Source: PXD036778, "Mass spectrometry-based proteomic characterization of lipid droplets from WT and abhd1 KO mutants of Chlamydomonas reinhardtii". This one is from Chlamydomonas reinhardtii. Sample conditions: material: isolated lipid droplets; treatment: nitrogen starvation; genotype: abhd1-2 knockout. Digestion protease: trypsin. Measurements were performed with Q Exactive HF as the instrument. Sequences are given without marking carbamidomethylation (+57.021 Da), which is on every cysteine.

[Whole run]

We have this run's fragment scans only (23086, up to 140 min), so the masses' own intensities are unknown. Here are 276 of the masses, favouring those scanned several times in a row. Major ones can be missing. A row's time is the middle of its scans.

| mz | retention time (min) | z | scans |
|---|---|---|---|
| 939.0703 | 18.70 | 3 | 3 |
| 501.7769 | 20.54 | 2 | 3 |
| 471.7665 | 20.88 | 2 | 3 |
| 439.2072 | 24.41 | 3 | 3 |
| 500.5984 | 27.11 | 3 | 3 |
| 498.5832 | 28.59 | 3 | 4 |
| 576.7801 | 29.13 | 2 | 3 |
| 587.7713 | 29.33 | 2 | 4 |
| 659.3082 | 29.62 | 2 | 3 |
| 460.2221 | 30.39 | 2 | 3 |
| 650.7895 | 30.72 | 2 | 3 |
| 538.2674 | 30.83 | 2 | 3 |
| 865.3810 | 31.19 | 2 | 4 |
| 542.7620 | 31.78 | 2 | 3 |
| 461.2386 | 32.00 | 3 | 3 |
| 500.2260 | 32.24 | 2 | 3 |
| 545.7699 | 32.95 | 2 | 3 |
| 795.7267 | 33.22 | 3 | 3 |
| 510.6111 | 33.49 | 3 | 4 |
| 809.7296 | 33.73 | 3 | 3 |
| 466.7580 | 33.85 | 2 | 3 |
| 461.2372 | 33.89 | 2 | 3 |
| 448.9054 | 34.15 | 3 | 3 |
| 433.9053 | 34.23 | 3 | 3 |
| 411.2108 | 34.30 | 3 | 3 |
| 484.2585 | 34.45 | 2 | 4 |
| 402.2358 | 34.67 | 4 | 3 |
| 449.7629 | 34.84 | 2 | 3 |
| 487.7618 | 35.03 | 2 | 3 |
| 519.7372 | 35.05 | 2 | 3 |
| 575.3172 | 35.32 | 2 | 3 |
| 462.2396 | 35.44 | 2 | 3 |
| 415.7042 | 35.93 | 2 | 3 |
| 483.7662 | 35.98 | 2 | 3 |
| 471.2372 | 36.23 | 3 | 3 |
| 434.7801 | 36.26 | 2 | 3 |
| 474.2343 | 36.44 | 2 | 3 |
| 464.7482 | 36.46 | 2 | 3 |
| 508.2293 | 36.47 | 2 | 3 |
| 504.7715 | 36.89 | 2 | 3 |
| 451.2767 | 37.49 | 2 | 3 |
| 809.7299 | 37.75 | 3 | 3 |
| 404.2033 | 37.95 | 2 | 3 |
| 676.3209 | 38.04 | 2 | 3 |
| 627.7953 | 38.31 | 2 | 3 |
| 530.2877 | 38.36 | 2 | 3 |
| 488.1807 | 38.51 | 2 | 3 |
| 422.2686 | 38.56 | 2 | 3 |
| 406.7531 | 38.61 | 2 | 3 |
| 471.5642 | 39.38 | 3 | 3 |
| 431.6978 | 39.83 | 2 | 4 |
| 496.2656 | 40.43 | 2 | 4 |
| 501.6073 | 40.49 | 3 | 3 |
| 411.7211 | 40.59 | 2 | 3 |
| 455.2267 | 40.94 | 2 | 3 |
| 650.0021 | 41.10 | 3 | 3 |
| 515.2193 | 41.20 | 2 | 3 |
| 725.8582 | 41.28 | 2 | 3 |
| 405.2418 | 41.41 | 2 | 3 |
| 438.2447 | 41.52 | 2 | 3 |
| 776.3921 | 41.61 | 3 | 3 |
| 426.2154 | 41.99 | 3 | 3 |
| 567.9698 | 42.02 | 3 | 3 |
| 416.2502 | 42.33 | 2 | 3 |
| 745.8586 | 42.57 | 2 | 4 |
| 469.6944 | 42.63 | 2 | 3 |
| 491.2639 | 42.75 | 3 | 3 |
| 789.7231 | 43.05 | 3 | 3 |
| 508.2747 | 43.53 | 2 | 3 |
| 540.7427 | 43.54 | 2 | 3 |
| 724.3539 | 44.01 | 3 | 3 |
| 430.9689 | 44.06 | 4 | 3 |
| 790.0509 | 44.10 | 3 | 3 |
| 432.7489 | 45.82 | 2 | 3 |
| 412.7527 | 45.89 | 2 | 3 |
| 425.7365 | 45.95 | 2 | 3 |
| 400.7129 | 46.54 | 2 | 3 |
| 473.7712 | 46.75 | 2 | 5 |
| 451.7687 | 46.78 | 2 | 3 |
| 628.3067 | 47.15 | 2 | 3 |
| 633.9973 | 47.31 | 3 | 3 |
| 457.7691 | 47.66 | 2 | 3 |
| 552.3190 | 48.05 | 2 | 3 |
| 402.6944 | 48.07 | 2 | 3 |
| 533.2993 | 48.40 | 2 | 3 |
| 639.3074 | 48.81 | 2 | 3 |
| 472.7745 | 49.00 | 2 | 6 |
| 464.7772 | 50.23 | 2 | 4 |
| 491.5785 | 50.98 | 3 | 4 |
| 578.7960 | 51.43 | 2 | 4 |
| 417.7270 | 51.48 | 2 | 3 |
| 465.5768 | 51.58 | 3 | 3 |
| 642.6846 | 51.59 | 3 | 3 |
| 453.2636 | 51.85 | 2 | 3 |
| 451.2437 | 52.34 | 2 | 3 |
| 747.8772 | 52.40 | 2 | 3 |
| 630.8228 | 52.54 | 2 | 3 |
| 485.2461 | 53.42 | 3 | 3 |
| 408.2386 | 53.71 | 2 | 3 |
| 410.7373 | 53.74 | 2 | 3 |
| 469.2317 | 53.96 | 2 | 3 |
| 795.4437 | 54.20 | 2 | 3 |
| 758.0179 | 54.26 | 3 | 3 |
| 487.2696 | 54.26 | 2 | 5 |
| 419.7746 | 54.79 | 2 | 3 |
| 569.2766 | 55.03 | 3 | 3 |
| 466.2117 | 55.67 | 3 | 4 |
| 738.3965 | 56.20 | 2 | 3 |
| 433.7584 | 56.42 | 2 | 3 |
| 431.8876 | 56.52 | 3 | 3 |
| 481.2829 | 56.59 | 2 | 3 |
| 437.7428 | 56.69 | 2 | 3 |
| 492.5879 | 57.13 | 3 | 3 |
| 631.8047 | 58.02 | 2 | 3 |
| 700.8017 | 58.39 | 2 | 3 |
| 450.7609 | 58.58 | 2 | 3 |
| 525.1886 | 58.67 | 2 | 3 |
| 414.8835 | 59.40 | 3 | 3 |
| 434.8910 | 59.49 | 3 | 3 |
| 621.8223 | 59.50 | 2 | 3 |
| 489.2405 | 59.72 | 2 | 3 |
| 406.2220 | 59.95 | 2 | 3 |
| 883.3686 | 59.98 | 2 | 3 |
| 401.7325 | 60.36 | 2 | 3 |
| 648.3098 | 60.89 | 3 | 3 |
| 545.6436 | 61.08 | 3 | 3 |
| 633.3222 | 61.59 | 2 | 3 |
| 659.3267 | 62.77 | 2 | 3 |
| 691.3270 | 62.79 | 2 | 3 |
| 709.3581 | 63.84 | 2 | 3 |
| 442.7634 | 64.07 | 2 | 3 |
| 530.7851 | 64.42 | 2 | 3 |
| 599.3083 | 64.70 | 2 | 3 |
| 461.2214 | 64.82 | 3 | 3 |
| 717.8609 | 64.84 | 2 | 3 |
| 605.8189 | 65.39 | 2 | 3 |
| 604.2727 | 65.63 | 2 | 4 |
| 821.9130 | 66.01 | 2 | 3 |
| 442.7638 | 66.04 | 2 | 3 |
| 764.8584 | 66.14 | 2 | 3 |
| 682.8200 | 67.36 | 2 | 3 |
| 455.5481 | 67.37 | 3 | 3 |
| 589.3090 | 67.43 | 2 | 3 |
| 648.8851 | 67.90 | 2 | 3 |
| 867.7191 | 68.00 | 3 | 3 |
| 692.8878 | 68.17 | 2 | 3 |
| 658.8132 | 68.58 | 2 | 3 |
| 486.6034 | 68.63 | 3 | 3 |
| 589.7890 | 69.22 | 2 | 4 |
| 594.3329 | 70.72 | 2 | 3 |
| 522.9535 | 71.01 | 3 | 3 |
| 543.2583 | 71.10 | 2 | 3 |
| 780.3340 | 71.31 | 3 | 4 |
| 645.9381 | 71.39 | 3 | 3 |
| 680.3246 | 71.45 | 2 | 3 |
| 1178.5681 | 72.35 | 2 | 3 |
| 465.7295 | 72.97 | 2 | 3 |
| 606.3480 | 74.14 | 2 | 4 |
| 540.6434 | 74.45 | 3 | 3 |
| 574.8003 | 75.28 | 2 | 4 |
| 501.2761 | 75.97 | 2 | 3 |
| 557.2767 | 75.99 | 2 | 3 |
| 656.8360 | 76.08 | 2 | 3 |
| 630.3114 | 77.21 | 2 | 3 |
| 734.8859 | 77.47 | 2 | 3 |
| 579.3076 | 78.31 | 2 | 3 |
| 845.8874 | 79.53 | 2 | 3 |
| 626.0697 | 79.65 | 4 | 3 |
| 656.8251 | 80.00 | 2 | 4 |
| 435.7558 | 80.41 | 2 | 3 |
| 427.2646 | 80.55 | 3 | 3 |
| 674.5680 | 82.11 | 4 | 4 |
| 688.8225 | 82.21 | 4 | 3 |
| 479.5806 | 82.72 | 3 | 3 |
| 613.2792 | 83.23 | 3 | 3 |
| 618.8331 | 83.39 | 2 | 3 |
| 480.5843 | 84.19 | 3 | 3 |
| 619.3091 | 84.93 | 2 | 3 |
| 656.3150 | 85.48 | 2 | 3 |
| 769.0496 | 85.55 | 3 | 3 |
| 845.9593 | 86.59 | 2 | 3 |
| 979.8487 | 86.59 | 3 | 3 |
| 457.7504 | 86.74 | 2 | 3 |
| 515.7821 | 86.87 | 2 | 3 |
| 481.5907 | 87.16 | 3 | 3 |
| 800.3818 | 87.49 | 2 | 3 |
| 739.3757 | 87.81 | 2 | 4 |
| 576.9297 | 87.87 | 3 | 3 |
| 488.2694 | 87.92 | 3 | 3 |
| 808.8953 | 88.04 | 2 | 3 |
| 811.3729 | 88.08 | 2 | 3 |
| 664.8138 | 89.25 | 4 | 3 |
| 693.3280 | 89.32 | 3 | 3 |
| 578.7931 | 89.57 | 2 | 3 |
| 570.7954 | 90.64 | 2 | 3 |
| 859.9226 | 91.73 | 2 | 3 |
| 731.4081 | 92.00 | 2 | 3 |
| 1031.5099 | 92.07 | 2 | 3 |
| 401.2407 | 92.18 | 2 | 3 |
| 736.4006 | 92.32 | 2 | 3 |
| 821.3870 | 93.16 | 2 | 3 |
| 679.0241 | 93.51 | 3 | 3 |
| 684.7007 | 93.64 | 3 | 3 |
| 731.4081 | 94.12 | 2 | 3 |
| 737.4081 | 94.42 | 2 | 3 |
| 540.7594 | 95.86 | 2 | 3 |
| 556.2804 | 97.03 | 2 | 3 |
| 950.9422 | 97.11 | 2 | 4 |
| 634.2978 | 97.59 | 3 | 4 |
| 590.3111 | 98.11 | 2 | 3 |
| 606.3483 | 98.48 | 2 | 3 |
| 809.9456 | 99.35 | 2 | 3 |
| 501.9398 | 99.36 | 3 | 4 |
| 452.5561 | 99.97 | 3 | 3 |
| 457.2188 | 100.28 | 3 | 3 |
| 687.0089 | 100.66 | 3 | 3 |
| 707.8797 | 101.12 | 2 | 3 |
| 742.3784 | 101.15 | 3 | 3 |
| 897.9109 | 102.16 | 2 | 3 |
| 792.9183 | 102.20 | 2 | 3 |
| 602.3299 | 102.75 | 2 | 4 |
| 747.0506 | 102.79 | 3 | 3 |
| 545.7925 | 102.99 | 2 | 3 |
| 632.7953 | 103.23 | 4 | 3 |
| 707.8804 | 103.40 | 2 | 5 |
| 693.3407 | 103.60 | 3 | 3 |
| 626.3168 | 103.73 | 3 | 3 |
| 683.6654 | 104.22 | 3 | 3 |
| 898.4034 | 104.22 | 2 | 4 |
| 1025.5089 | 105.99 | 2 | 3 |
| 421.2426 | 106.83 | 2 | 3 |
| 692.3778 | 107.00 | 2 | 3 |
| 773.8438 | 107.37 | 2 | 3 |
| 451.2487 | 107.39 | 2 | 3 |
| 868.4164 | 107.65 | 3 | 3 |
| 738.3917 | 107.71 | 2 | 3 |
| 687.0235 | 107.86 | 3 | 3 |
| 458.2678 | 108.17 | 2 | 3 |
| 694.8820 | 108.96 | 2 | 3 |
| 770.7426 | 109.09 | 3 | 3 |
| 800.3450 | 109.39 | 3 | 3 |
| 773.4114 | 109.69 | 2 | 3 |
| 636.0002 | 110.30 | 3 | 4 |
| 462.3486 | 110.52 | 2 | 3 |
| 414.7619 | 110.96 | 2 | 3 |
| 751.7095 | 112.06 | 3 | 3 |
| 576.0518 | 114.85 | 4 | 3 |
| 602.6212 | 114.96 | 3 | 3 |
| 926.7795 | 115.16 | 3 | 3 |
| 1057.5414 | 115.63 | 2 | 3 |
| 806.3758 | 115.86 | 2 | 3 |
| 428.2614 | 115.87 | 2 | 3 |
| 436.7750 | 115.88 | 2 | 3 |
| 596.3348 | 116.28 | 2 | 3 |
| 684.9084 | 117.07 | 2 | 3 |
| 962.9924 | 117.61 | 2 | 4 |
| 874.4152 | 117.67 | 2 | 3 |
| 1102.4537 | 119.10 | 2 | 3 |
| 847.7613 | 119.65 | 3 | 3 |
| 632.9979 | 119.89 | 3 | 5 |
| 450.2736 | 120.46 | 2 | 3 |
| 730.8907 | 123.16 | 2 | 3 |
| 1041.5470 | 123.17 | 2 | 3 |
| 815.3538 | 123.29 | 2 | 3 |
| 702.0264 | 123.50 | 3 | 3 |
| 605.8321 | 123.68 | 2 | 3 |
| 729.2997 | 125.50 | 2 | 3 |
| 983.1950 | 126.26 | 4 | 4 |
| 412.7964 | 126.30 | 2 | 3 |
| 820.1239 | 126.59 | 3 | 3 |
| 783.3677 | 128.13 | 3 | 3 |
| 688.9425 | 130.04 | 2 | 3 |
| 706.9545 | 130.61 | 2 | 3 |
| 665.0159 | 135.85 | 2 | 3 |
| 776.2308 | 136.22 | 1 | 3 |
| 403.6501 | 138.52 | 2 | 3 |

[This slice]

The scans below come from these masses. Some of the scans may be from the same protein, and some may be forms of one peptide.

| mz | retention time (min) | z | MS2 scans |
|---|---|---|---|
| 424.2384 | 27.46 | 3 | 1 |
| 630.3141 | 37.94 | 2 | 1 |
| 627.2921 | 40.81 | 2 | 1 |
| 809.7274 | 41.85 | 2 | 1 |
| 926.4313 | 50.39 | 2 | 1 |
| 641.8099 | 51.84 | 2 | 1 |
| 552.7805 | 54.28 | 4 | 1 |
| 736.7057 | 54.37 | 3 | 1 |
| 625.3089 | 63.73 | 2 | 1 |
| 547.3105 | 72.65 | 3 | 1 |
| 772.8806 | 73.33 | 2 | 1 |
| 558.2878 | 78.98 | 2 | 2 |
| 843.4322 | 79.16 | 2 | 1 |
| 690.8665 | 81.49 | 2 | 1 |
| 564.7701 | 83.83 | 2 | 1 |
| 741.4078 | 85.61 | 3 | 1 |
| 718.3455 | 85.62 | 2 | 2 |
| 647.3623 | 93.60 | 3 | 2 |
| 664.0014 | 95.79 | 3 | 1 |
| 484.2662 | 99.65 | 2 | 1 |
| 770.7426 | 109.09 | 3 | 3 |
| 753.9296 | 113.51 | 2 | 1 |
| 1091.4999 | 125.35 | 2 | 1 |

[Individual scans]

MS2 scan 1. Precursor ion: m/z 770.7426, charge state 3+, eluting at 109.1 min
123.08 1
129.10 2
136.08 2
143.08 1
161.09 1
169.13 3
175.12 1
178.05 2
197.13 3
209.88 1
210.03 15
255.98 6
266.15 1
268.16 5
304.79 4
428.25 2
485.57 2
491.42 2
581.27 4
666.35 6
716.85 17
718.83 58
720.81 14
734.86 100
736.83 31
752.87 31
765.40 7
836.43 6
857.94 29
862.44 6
Shortlist: unknown

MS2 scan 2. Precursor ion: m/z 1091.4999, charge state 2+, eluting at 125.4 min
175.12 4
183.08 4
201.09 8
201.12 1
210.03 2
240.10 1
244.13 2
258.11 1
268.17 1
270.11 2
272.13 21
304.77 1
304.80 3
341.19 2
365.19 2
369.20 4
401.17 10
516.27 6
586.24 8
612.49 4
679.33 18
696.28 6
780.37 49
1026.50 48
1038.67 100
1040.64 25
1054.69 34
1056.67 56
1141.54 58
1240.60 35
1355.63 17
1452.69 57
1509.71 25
Shortlist:
1) (ac)-SAAEQGSGPDVDFVTYFGHR: 0.99
Fragment annotation: y1 (175.12) | b2-H2O (183.08) | b2 (201.09) | int. VT (201.12) | int. EQ-H2O (240.10) | a3 (244.13) | int. EQ (258.11) | int. GPD (270.11) | b3 (272.13) | y3 (369.20) | b4 (401.17) | y4 (516.27) | b6 (586.24) | y5 (679.33) | y6 (780.37) | y8 (1026.50) | y9 (1141.54) | y10 (1240.60) | y11 (1355.63) | y12 (1452.69) | y13 (1509.71)

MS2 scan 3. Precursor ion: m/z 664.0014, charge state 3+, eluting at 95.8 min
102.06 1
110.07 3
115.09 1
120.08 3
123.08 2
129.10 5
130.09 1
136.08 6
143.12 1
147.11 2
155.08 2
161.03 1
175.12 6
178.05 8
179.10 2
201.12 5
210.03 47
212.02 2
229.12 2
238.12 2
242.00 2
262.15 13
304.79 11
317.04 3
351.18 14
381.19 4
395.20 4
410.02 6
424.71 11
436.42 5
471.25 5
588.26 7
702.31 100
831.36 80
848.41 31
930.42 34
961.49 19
Shortlist:
1) DLQKYEALVVEGGGGPDSR: 0.99
Fragment annotation: imm. E (102.06) | imm. Y (136.08) | int. GP (155.08) | y1 (175.12) | a2 (201.12) | b2 (229.12) | y2 (262.15) | b7++ (424.71) | y6 (588.26) | y8 (702.31) | y9 (831.36) | b7 (848.41) | y10 (930.42) | b8 (961.49)

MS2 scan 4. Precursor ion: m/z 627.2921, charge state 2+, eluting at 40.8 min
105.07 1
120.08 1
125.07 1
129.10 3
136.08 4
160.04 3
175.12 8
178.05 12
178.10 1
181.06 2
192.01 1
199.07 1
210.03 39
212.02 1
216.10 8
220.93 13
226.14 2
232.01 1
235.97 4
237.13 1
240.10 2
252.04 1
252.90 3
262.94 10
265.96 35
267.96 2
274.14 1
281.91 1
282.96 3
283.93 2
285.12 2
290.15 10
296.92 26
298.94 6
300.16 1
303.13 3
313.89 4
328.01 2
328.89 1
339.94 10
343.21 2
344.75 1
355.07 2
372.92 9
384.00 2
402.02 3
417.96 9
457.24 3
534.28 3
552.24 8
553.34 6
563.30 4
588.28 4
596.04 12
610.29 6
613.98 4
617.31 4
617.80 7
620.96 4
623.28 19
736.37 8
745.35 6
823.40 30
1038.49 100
Shortlist:
1) SQSQSLAFDDR: 0.99
Fragment annotation: imm. F (120.08) | y1 (175.12) | b2-NH3 (199.07) | b2 (216.10) | b3-H2O (285.12) | y2 (290.15) | b3 (303.13) | y4 (552.24) | y5 (623.28) | y6 (736.37) | y7 (823.40) | y9 (1038.49)

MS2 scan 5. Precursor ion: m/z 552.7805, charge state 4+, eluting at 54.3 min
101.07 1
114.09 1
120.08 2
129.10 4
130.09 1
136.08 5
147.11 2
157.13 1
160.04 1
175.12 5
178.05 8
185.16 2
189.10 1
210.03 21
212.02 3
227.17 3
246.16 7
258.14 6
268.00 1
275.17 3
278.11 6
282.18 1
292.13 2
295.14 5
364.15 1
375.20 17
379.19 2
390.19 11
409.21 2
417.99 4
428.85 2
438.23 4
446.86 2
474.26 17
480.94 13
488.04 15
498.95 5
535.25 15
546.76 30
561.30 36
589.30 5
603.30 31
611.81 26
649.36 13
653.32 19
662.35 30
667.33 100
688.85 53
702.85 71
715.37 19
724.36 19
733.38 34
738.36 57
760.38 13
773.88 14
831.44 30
Shortlist:
1) SYTRRDPSELQAAATSVEAR: 0.99
Fragment annotation: imm. Q (101.07) | imm. Y (136.08) | y1 (175.12) | y2 (246.16) | y3 (375.20) | b6++ (390.19) | y9++ (438.23) | y4 (474.26) | b9++ (546.76) | y5 (561.30) | b10++ (603.30) | y6 (662.35) | b11++ (667.33) | b12++ (702.85) | y14++ (715.37) | y7 (733.38) | b13++ (738.36) | b14++ (773.88)

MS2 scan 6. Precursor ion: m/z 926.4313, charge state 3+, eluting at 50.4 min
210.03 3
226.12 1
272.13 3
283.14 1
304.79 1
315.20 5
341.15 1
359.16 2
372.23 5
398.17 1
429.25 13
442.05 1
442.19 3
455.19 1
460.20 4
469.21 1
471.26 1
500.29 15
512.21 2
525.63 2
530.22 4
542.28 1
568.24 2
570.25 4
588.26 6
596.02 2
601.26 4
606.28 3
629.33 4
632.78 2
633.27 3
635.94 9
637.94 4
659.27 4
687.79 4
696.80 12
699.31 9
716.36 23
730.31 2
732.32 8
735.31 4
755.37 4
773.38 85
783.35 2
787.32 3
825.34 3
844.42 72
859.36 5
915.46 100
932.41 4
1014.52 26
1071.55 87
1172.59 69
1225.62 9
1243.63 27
Shortlist:
1) STTSTGAEGSAGGAEAGAAATGVAAGSEAGGPAK: 0.90
Fragment annotation: int. GPA (226.12) | b3-H2O (272.13) | int. AGGP (283.14) | y3 (315.20) | b4-H2O (359.16) | y4 (372.23) | y5 (429.25) | b5-H2O (460.20) | y6 (500.29) | b7-H2O (588.26) | b7 (606.28) | y7 (629.33) | y8 (716.36) | b8 (735.31) | y9-H2O (755.37) | y9 (773.38) | y10 (844.42) | y11 (915.46) | b11-H2O (932.41) | y12 (1014.52) | y13 (1071.55) | y14 (1172.59) | y15-H2O (1225.62) | y15 (1243.63)

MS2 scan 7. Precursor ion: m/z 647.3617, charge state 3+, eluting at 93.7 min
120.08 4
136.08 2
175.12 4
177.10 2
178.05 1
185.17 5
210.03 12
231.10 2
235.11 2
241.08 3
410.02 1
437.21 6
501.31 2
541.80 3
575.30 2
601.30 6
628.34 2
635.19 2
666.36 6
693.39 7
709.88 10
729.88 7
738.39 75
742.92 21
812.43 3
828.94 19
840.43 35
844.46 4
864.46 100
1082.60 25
Shortlist:
1) LVAGDVFRPPANSASLAVR: 0.90
Fragment annotation: imm. F (120.08) | y1 (175.12) | a2 (185.17) | y11++ (541.80) | y13++ (693.39) | y14++ (742.92) | y16++ (828.94) | y17++ (864.46) | y11 (1082.60)

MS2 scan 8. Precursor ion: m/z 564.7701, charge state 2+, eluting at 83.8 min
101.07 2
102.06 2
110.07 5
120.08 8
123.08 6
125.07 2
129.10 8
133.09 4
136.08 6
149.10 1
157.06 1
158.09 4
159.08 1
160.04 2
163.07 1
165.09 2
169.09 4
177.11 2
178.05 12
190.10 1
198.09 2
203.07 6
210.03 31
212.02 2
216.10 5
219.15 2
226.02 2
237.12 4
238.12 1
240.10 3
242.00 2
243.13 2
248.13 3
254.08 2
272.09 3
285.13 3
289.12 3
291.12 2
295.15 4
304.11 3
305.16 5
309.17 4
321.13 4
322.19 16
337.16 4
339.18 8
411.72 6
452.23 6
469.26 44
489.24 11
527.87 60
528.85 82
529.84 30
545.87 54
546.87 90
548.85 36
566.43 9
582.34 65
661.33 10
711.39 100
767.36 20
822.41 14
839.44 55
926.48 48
Shortlist:
1) DSSQELFFR: 0.99
Fragment annotation: imm. Q (101.07) | imm. E (102.06) | imm. F (120.08) | y1-NH3 (158.09) | b2 (203.07) | int. SQ (216.10) | int. EL (243.13) | b3-H2O (272.09) | y2-NH3 (305.16) | y2 (322.19) | y6-NH3++ (411.72) | y3-NH3 (452.23) | y3 (469.26) | y4 (582.34) | y5 (711.39) | y6-NH3 (822.41) | y6 (839.44) | y7 (926.48)

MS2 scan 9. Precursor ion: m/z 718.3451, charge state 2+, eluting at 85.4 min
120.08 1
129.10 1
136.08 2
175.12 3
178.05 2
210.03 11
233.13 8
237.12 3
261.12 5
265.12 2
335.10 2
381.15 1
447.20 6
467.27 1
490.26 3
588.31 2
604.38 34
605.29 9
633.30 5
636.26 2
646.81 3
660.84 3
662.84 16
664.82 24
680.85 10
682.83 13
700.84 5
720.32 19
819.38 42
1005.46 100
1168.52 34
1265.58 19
Shortlist:
1) AVPYWVDDESVR: 0.99
Fragment annotation: imm. Y (136.08) | y1 (175.12) | int. PY-CO (233.13) | int. PY (261.12) | int. PYW (447.20) | y4 (490.26) | y5 (605.29) | y10++ (633.30) | y11++ (682.83) | y6 (720.32) | y7 (819.38) | y8 (1005.46) | y9 (1168.52) | y10 (1265.58)

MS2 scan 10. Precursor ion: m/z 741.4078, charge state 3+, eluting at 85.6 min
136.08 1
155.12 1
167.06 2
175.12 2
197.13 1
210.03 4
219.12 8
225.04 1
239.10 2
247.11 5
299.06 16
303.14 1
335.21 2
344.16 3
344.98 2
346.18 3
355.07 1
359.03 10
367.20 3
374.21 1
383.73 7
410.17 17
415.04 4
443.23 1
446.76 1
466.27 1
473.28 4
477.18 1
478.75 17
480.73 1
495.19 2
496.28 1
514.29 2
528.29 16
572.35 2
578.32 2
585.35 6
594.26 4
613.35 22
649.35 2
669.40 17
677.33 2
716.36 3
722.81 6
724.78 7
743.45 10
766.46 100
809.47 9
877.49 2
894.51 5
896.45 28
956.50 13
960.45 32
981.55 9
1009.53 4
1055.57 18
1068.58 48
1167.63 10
Shortlist:
1) YRPPVPVM(ox)VVSSQPPVVAQR: 0.99
Fragment annotation: imm. Y (136.08) | y1 (175.12) | int. PV (197.13) | int. VM(ox)-CO (219.12) | int. VM(ox) (247.11) | b2-NH3 (303.14) | y6++ (335.21) | int. PVM(ox) (344.16) | int. VM(ox)V (346.18) | y3 (374.21) | y7++ (383.73) | int. VPVM(ox) (443.23) | y4 (473.28) | b8++ (478.75) | b9++ (528.29) | y5 (572.35) | a5 (585.35) | b5 (613.35) | y6 (669.40) | y7 (766.46) | b7 (809.47) | y8-NH3 (877.49) | y8 (894.51) | b8 (956.50) | y9 (981.55) | b9 (1055.57) | y10 (1068.58)

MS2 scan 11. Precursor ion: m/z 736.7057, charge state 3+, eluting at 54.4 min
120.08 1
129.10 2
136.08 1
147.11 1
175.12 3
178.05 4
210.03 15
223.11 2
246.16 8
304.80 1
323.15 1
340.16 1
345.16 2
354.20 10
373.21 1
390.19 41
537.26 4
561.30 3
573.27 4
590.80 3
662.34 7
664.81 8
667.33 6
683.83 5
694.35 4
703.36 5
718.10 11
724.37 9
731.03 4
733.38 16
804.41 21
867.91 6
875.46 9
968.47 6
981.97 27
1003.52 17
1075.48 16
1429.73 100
The same neutral mass as scan 5, in a different charge state and at about the same time. Shared peaks include that scan's b6++, b11++, y1, y2, y5, y6 and y7.
Shortlist:
1) SYTRRDPSELQAAATSVEAR: 0.99
Fragment annotation: imm. Y (136.08) | y1 (175.12) | a2 (223.11) | y2 (246.16) | b6++ (390.19) | y5 (561.30) | y6 (662.34) | b11++ (667.33) | parent-NH3+++ (731.03) | y7 (733.38) | y8 (804.41) | y9 (875.46) | b18++ (981.97) | y10 (1003.52) | b9-NH3 (1075.48) | y14 (1429.73)

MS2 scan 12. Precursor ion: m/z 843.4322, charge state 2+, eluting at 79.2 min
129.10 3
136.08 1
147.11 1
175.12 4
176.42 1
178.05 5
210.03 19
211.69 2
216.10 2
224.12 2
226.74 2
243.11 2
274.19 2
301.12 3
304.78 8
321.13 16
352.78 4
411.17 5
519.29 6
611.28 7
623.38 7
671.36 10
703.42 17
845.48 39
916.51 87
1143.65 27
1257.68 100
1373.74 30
Shortlist:
1) AGGGADGGGGLAAAAITATAR: 0.90
Fragment annotation: y1 (175.12) | b4 (243.11) | b6-H2O (411.17) | y5 (519.29) | y7 (703.42) | y9 (845.48) | y10 (916.51) | y13 (1143.65) | y15 (1257.68)

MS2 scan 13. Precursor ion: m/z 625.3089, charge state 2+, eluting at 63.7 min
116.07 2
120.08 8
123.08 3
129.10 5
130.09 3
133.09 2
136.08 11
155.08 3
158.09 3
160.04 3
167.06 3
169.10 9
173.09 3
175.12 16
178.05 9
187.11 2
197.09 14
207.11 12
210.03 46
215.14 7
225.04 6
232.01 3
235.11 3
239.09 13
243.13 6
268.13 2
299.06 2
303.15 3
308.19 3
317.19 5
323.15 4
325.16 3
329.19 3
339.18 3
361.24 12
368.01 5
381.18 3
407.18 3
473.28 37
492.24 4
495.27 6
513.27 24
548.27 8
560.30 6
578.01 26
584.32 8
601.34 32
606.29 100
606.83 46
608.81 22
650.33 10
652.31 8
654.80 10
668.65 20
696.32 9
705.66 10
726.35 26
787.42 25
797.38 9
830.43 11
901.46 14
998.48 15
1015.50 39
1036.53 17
Shortlist:
1) SFNNWQGVAAR: 0.99
Fragment annotation: imm. F (120.08) | y1-NH3 (158.09) | y1 (175.12) | a2 (207.11) | b2 (235.11) | y3 (317.19) | y5 (473.28) | y6-NH3 (584.32) | y6 (601.34) | y7 (787.42) | y8 (901.46) | y9-NH3 (998.48) | y9 (1015.50)

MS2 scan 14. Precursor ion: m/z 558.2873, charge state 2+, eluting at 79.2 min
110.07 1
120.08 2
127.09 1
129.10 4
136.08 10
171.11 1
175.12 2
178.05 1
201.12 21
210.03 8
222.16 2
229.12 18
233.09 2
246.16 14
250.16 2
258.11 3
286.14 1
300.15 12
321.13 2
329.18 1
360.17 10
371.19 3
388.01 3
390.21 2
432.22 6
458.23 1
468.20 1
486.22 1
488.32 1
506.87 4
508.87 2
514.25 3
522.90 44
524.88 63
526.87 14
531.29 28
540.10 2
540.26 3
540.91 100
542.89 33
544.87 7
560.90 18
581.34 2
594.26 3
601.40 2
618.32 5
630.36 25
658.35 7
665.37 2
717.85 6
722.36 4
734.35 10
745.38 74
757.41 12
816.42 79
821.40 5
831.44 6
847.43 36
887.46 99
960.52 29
Shortlist:
1) DLAADVVADAR: 0.99
Fragment annotation: int. VA (171.11) | y1 (175.12) | a2 (201.12) | b2 (229.12) | y2 (246.16) | int. AAD (258.11) | int. ADV (286.14) | b3 (300.15) | b4 (371.19) | y4 (432.22) | a5 (458.23) | b5-H2O (468.20) | b5 (486.22) | y5 (531.29) | y6 (630.36) | y7 (745.38) | y8 (816.42) | y9 (887.46)

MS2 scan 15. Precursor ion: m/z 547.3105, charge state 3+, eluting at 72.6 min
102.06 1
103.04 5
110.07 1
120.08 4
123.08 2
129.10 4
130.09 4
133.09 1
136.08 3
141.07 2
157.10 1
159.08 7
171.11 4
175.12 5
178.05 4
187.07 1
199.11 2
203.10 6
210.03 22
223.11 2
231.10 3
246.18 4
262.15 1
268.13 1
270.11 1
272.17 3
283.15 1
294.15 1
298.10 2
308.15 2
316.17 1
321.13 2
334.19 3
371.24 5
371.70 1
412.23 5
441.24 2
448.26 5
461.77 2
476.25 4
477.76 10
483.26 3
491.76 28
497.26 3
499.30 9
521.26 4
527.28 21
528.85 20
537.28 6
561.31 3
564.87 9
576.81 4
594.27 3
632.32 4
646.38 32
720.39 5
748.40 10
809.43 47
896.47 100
Shortlist:
1) TEITRFPHAVLEVK: 0.90
Fragment annotation: imm. E (102.06) | imm. H (110.07) | imm. F (120.08) | y1-H2O (129.10) | y1-NH3 (130.09) | a2 (203.10) | b2 (231.10) | y2 (246.18) | b8++ (491.76) | b9++ (527.28) | b10++ (576.81) | b6 (748.40)

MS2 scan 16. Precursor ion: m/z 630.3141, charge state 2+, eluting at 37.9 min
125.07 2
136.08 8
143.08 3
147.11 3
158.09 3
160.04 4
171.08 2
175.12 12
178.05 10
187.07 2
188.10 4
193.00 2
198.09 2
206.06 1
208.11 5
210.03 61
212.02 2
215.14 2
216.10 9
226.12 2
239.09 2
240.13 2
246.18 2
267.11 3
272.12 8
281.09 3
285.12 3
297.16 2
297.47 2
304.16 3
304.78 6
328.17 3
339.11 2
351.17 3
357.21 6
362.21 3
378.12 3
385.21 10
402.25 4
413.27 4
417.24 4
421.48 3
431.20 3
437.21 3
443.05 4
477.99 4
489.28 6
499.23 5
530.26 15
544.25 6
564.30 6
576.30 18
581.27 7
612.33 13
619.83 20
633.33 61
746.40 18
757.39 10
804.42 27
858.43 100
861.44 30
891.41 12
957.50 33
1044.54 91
Shortlist:
1) NTSVTLNPEER: 0.99
Fragment annotation: y1-NH3 (158.09) | y1 (175.12) | a2 (188.10) | b2-H2O (198.09) | int. TL (215.14) | b2 (216.10) | b3-H2O (285.12) | y2 (304.16) | y4 (530.26) | y10-H2O++ (564.30) | y6 (757.39) | y7 (858.43) | y8 (957.50) | y9 (1044.54)

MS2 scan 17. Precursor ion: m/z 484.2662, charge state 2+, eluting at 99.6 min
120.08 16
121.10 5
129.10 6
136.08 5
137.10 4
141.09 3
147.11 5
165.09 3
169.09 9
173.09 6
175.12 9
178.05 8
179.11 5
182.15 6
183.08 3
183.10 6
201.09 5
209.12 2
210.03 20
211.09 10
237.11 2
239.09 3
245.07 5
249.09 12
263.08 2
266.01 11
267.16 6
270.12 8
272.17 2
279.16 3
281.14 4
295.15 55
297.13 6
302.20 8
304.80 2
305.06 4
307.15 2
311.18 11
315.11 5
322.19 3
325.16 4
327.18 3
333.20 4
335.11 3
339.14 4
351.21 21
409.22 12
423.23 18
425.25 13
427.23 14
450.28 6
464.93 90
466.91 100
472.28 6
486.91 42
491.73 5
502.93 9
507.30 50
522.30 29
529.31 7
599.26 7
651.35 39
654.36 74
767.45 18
Shortlist:
1) EALFGVGFK: 0.99
Fragment annotation: imm. F (120.08) | y1-H2O (129.10) | y1 (147.11) | a2 (173.09) | b2-H2O (183.08) | b2 (201.09) | y3-H2O (333.20) | y3 (351.21) | y4 (450.28) | y5 (507.30) | y6 (654.36) | y7 (767.45)

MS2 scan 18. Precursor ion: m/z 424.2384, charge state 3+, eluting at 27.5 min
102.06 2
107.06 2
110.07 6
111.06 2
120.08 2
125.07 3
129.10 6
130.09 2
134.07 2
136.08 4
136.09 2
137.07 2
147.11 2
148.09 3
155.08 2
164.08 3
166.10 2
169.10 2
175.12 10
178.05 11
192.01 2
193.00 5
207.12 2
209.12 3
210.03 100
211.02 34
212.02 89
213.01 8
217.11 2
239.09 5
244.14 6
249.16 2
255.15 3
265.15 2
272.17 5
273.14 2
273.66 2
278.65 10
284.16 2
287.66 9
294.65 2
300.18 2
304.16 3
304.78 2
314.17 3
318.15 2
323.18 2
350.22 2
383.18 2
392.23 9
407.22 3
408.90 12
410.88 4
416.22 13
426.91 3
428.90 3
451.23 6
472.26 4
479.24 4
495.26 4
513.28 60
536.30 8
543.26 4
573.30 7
Shortlist:
1) HVLHSALPGSPR: 0.99
Fragment annotation: imm. H (110.07) | y1 (175.12) | b4++ (244.14) | y2-NH3 (255.15) | y2 (272.17) | b5-H2O++ (278.65) | b5++ (287.66) | b6-H2O++ (314.17) | b6++ (323.18) | b3 (350.22) | y4 (416.22) | y5 (513.28)

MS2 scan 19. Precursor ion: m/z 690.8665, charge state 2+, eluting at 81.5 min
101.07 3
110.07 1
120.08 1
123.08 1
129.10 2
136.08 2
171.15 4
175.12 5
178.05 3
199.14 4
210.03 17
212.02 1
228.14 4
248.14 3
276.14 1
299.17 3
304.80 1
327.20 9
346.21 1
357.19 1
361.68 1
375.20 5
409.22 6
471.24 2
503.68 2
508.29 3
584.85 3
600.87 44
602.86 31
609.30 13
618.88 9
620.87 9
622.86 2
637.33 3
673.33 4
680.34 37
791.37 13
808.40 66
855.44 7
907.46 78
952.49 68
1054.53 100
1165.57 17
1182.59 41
Shortlist:
1) VVQFVQAAEYAR: 0.99
Fragment annotation: imm. Q (101.07) | imm. F (120.08) | imm. Y (136.08) | a2 (171.15) | y1 (175.12) | b2 (199.14) | int. VQ (228.14) | int. QF-CO (248.14) | int. QF (276.14) | int. VQA (299.17) | b3 (327.20) | int. VQF (375.20) | y3 (409.22) | y5 (609.30) | y6 (680.34) | y7-NH3 (791.37) | y7 (808.40) | y8 (907.46) | y9 (1054.53) | y10-NH3 (1165.57) | y10 (1182.59)

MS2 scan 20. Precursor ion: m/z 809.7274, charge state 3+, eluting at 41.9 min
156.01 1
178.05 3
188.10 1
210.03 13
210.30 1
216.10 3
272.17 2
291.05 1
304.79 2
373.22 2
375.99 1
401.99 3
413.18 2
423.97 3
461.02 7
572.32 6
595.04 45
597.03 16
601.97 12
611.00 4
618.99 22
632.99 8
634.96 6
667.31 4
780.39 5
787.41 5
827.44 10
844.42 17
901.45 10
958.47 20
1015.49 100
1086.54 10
Shortlist:
1) NTLNIRDPDGGTSAGGGGGGTAQTPR: 0.90
Fragment annotation: a2 (188.10) | b2 (216.10) | y2 (272.17) | y3 (373.22) | y5 (572.32) | y8 (787.41) | b7 (827.44) | y9 (844.42) | y10 (901.45) | y11 (958.47) | y12 (1015.49) | y13 (1086.54)

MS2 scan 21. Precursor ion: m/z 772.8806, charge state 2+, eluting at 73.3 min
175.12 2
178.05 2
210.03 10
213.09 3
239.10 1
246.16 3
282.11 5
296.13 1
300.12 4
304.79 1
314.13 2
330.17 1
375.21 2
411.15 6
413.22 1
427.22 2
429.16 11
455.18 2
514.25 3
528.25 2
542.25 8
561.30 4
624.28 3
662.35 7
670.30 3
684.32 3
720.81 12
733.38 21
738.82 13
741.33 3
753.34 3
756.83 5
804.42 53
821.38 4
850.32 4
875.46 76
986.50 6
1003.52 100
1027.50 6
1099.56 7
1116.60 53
Compared with scan 5, the neutral mass is about 663.35 Da lighter. Recurring here: that scan's y1, y2, y3, y5, y6 and y7.
Shortlist:
1) DPSELQAAATSVEAR: 0.99
Fragment annotation: y1 (175.12) | b2 (213.09) | y2 (246.16) | b3-H2O (282.11) | int. PSE-H2O (296.13) | b3 (300.12) | int. PSE (314.13) | int. SEL (330.17) | y3 (375.21) | b4-H2O (411.15) | int. PSEL (427.22) | b4 (429.16) | a5 (514.25) | b5 (542.25) | y5 (561.30) | y6 (662.35) | b6 (670.30) | y7 (733.38) | y8 (804.42) | y9 (875.46) | y10-NH3 (986.50) | y10 (1003.52) | y11-NH3 (1099.56) | y11 (1116.60)

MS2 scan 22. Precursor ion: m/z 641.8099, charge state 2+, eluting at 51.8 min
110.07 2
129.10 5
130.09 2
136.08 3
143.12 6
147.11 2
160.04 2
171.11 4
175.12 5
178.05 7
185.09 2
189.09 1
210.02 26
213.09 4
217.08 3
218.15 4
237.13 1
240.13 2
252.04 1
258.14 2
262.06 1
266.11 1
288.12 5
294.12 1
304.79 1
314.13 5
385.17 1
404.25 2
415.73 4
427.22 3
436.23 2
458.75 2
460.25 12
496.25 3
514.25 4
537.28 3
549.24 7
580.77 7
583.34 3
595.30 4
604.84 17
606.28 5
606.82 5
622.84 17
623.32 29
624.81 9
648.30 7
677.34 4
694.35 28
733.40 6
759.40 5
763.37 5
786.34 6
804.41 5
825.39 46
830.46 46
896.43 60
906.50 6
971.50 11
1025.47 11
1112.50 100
Shortlist:
1) AVSEAMAYGVER: 0.99
Fragment annotation: imm. Y (136.08) | a2 (143.12) | b2 (171.11) | y1 (175.12) | int. SE-CO (189.09) | int. SE (217.08) | b3-H2O (240.13) | b3 (258.14) | int. SEA (288.12) | y4 (460.25) | y11++ (606.28) | y6 (694.35) | y7 (825.39) | y8 (896.43) | y9 (1025.47) | y10 (1112.50)

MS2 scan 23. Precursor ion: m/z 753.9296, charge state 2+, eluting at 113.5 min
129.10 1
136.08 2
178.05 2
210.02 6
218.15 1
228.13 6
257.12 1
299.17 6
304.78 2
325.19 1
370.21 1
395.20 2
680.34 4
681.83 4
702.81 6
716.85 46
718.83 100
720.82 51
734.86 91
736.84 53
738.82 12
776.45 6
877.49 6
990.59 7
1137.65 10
Shortlist:
1) LNAAFLTSASTIVAK: 0.90
Fragment annotation: y1-H2O (129.10) | y2 (218.15) | b2 (228.13) | b3 (299.17) | b4 (370.21) | y8 (776.45) | y9 (877.49) | y10 (990.59) | y11 (1137.65)

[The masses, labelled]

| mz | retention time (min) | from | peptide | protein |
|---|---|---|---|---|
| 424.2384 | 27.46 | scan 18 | HVLHSALPGSPR | VASt domain-containing protein (A0A2K3CTR2) |
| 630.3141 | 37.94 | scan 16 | NTSVTLNPEER | VASt domain-containing protein (A0A2K3CTR2) |
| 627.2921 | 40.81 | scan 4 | SQSQSLAFDDR | Pyruvate kinase (A0A2K3DST4) |
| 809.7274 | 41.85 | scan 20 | NTLNIRDPDGGTSAGGGGGGTAQTPR | VASt domain-containing protein (A0A2K3CTR2) |
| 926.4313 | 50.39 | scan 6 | STTSTGAEGSAGGAEAGAAATGVAAGSEAGGPAK | Uncharacterized protein (A0A2K3E421) |
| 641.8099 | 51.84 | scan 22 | AVSEAMAYGVER | Pyruvate kinase (A0A2K3DST4) |
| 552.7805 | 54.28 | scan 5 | SYTRRDPSELQAAATSVEAR | Mitochondrial NADH:ubiquinone oxidoreductase 16 kDa subunit (Q6QAY0) |
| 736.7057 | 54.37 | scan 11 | SYTRRDPSELQAAATSVEAR | Mitochondrial NADH:ubiquinone oxidoreductase 16 kDa subunit (Q6QAY0) |
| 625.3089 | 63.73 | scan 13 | SFNNWQGVAAR | Transmembrane 9 superfamily member (A0A2K3D1S0) |
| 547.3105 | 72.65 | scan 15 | TEITRFPHAVLEVK | SPX domain-containing protein (A0A2K3DF66) |
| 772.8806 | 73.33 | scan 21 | DPSELQAAATSVEAR | Mitochondrial NADH:ubiquinone oxidoreductase 16 kDa subunit (Q6QAY0) |
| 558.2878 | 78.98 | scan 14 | DLAADVVADAR | Pyruvate kinase (A0A2K3DST4) |
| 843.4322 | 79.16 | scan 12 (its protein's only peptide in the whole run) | AGGGADGGGGLAAAAITATAR | Glyoxysomal processing protease, glyoxysomal (A0A2K3D6D8) (rests on one peptide) |
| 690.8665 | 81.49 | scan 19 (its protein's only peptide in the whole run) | VVQFVQAAEYAR | ARSA1 (rests on one peptide) |
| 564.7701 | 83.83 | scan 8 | DSSQELFFR | SPX domain-containing protein (A0A2K3DF66) |
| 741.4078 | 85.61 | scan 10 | YRPPVPVM(ox)VVSSQPPVVAQR | Pyruvate kinase (A0A2K3DST4) |
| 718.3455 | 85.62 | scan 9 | AVPYWVDDESVR | SPX domain-containing protein (A0A2K3DF66) |
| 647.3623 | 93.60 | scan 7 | LVAGDVFRPPANSASLAVR | Transmembrane 9 superfamily member (A0A2K3D1S0) |
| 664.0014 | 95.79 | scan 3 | DLQKYEALVVEGGGGPDSR | Transmembrane 9 superfamily member (A0A2K3D1S0) |
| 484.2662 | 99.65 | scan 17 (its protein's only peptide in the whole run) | EALFGVGFK | Uncharacterized protein (A0A2K3DCW7) (rests on one peptide) |
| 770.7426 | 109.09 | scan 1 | unknown | - |
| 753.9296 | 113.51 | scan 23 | LNAAFLTSASTIVAK | Uncharacterized protein (A0A2K3CNK7) |
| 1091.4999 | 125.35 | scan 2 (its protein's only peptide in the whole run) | (ac)-SAAEQGSGPDVDFVTYFGHR | Thioredoxin domain-containing protein (A0A2K3CSL7) (rests on one peptide) |

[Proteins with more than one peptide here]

- Scans 3, 7 and 13: 3 peptides of Transmembrane 9 superfamily member (CHLRE_12g494350v5, A0A2K3D1S0). These scans cover residues 351-369, 376-394 and 454-464 of its 692 residues.
- Scans 4, 10, 14 and 22: 4 peptides of Pyruvate kinase (CHLRE_05g234700v5, A0A2K3DST4). These scans cover residues 68-78, 1712-1723, 2218-2237 and 2262-2272 of its 2306 residues.
- Scans 5, 11 and 21: 2 peptides of Mitochondrial NADH:ubiquinone oxidoreductase 16 kDa subunit (CHLRE_08g378050v5, Q6QAY0). These scans cover residues 98-117 of its 130 residues.
- Scans 8, 9 and 15: 3 peptides of SPX domain-containing protein (CHLRE_09g402775v5, A0A2K3DF66). These scans cover residues 60-68, 420-433 and 478-489 of its 778 residues.
- Scans 16, 18 and 20: 3 peptides of VASt domain-containing protein (CHLRE_16g664050v5, A0A2K3CTR2). These scans cover residues 15-25, 262-273 and 439-464 of its 734 residues.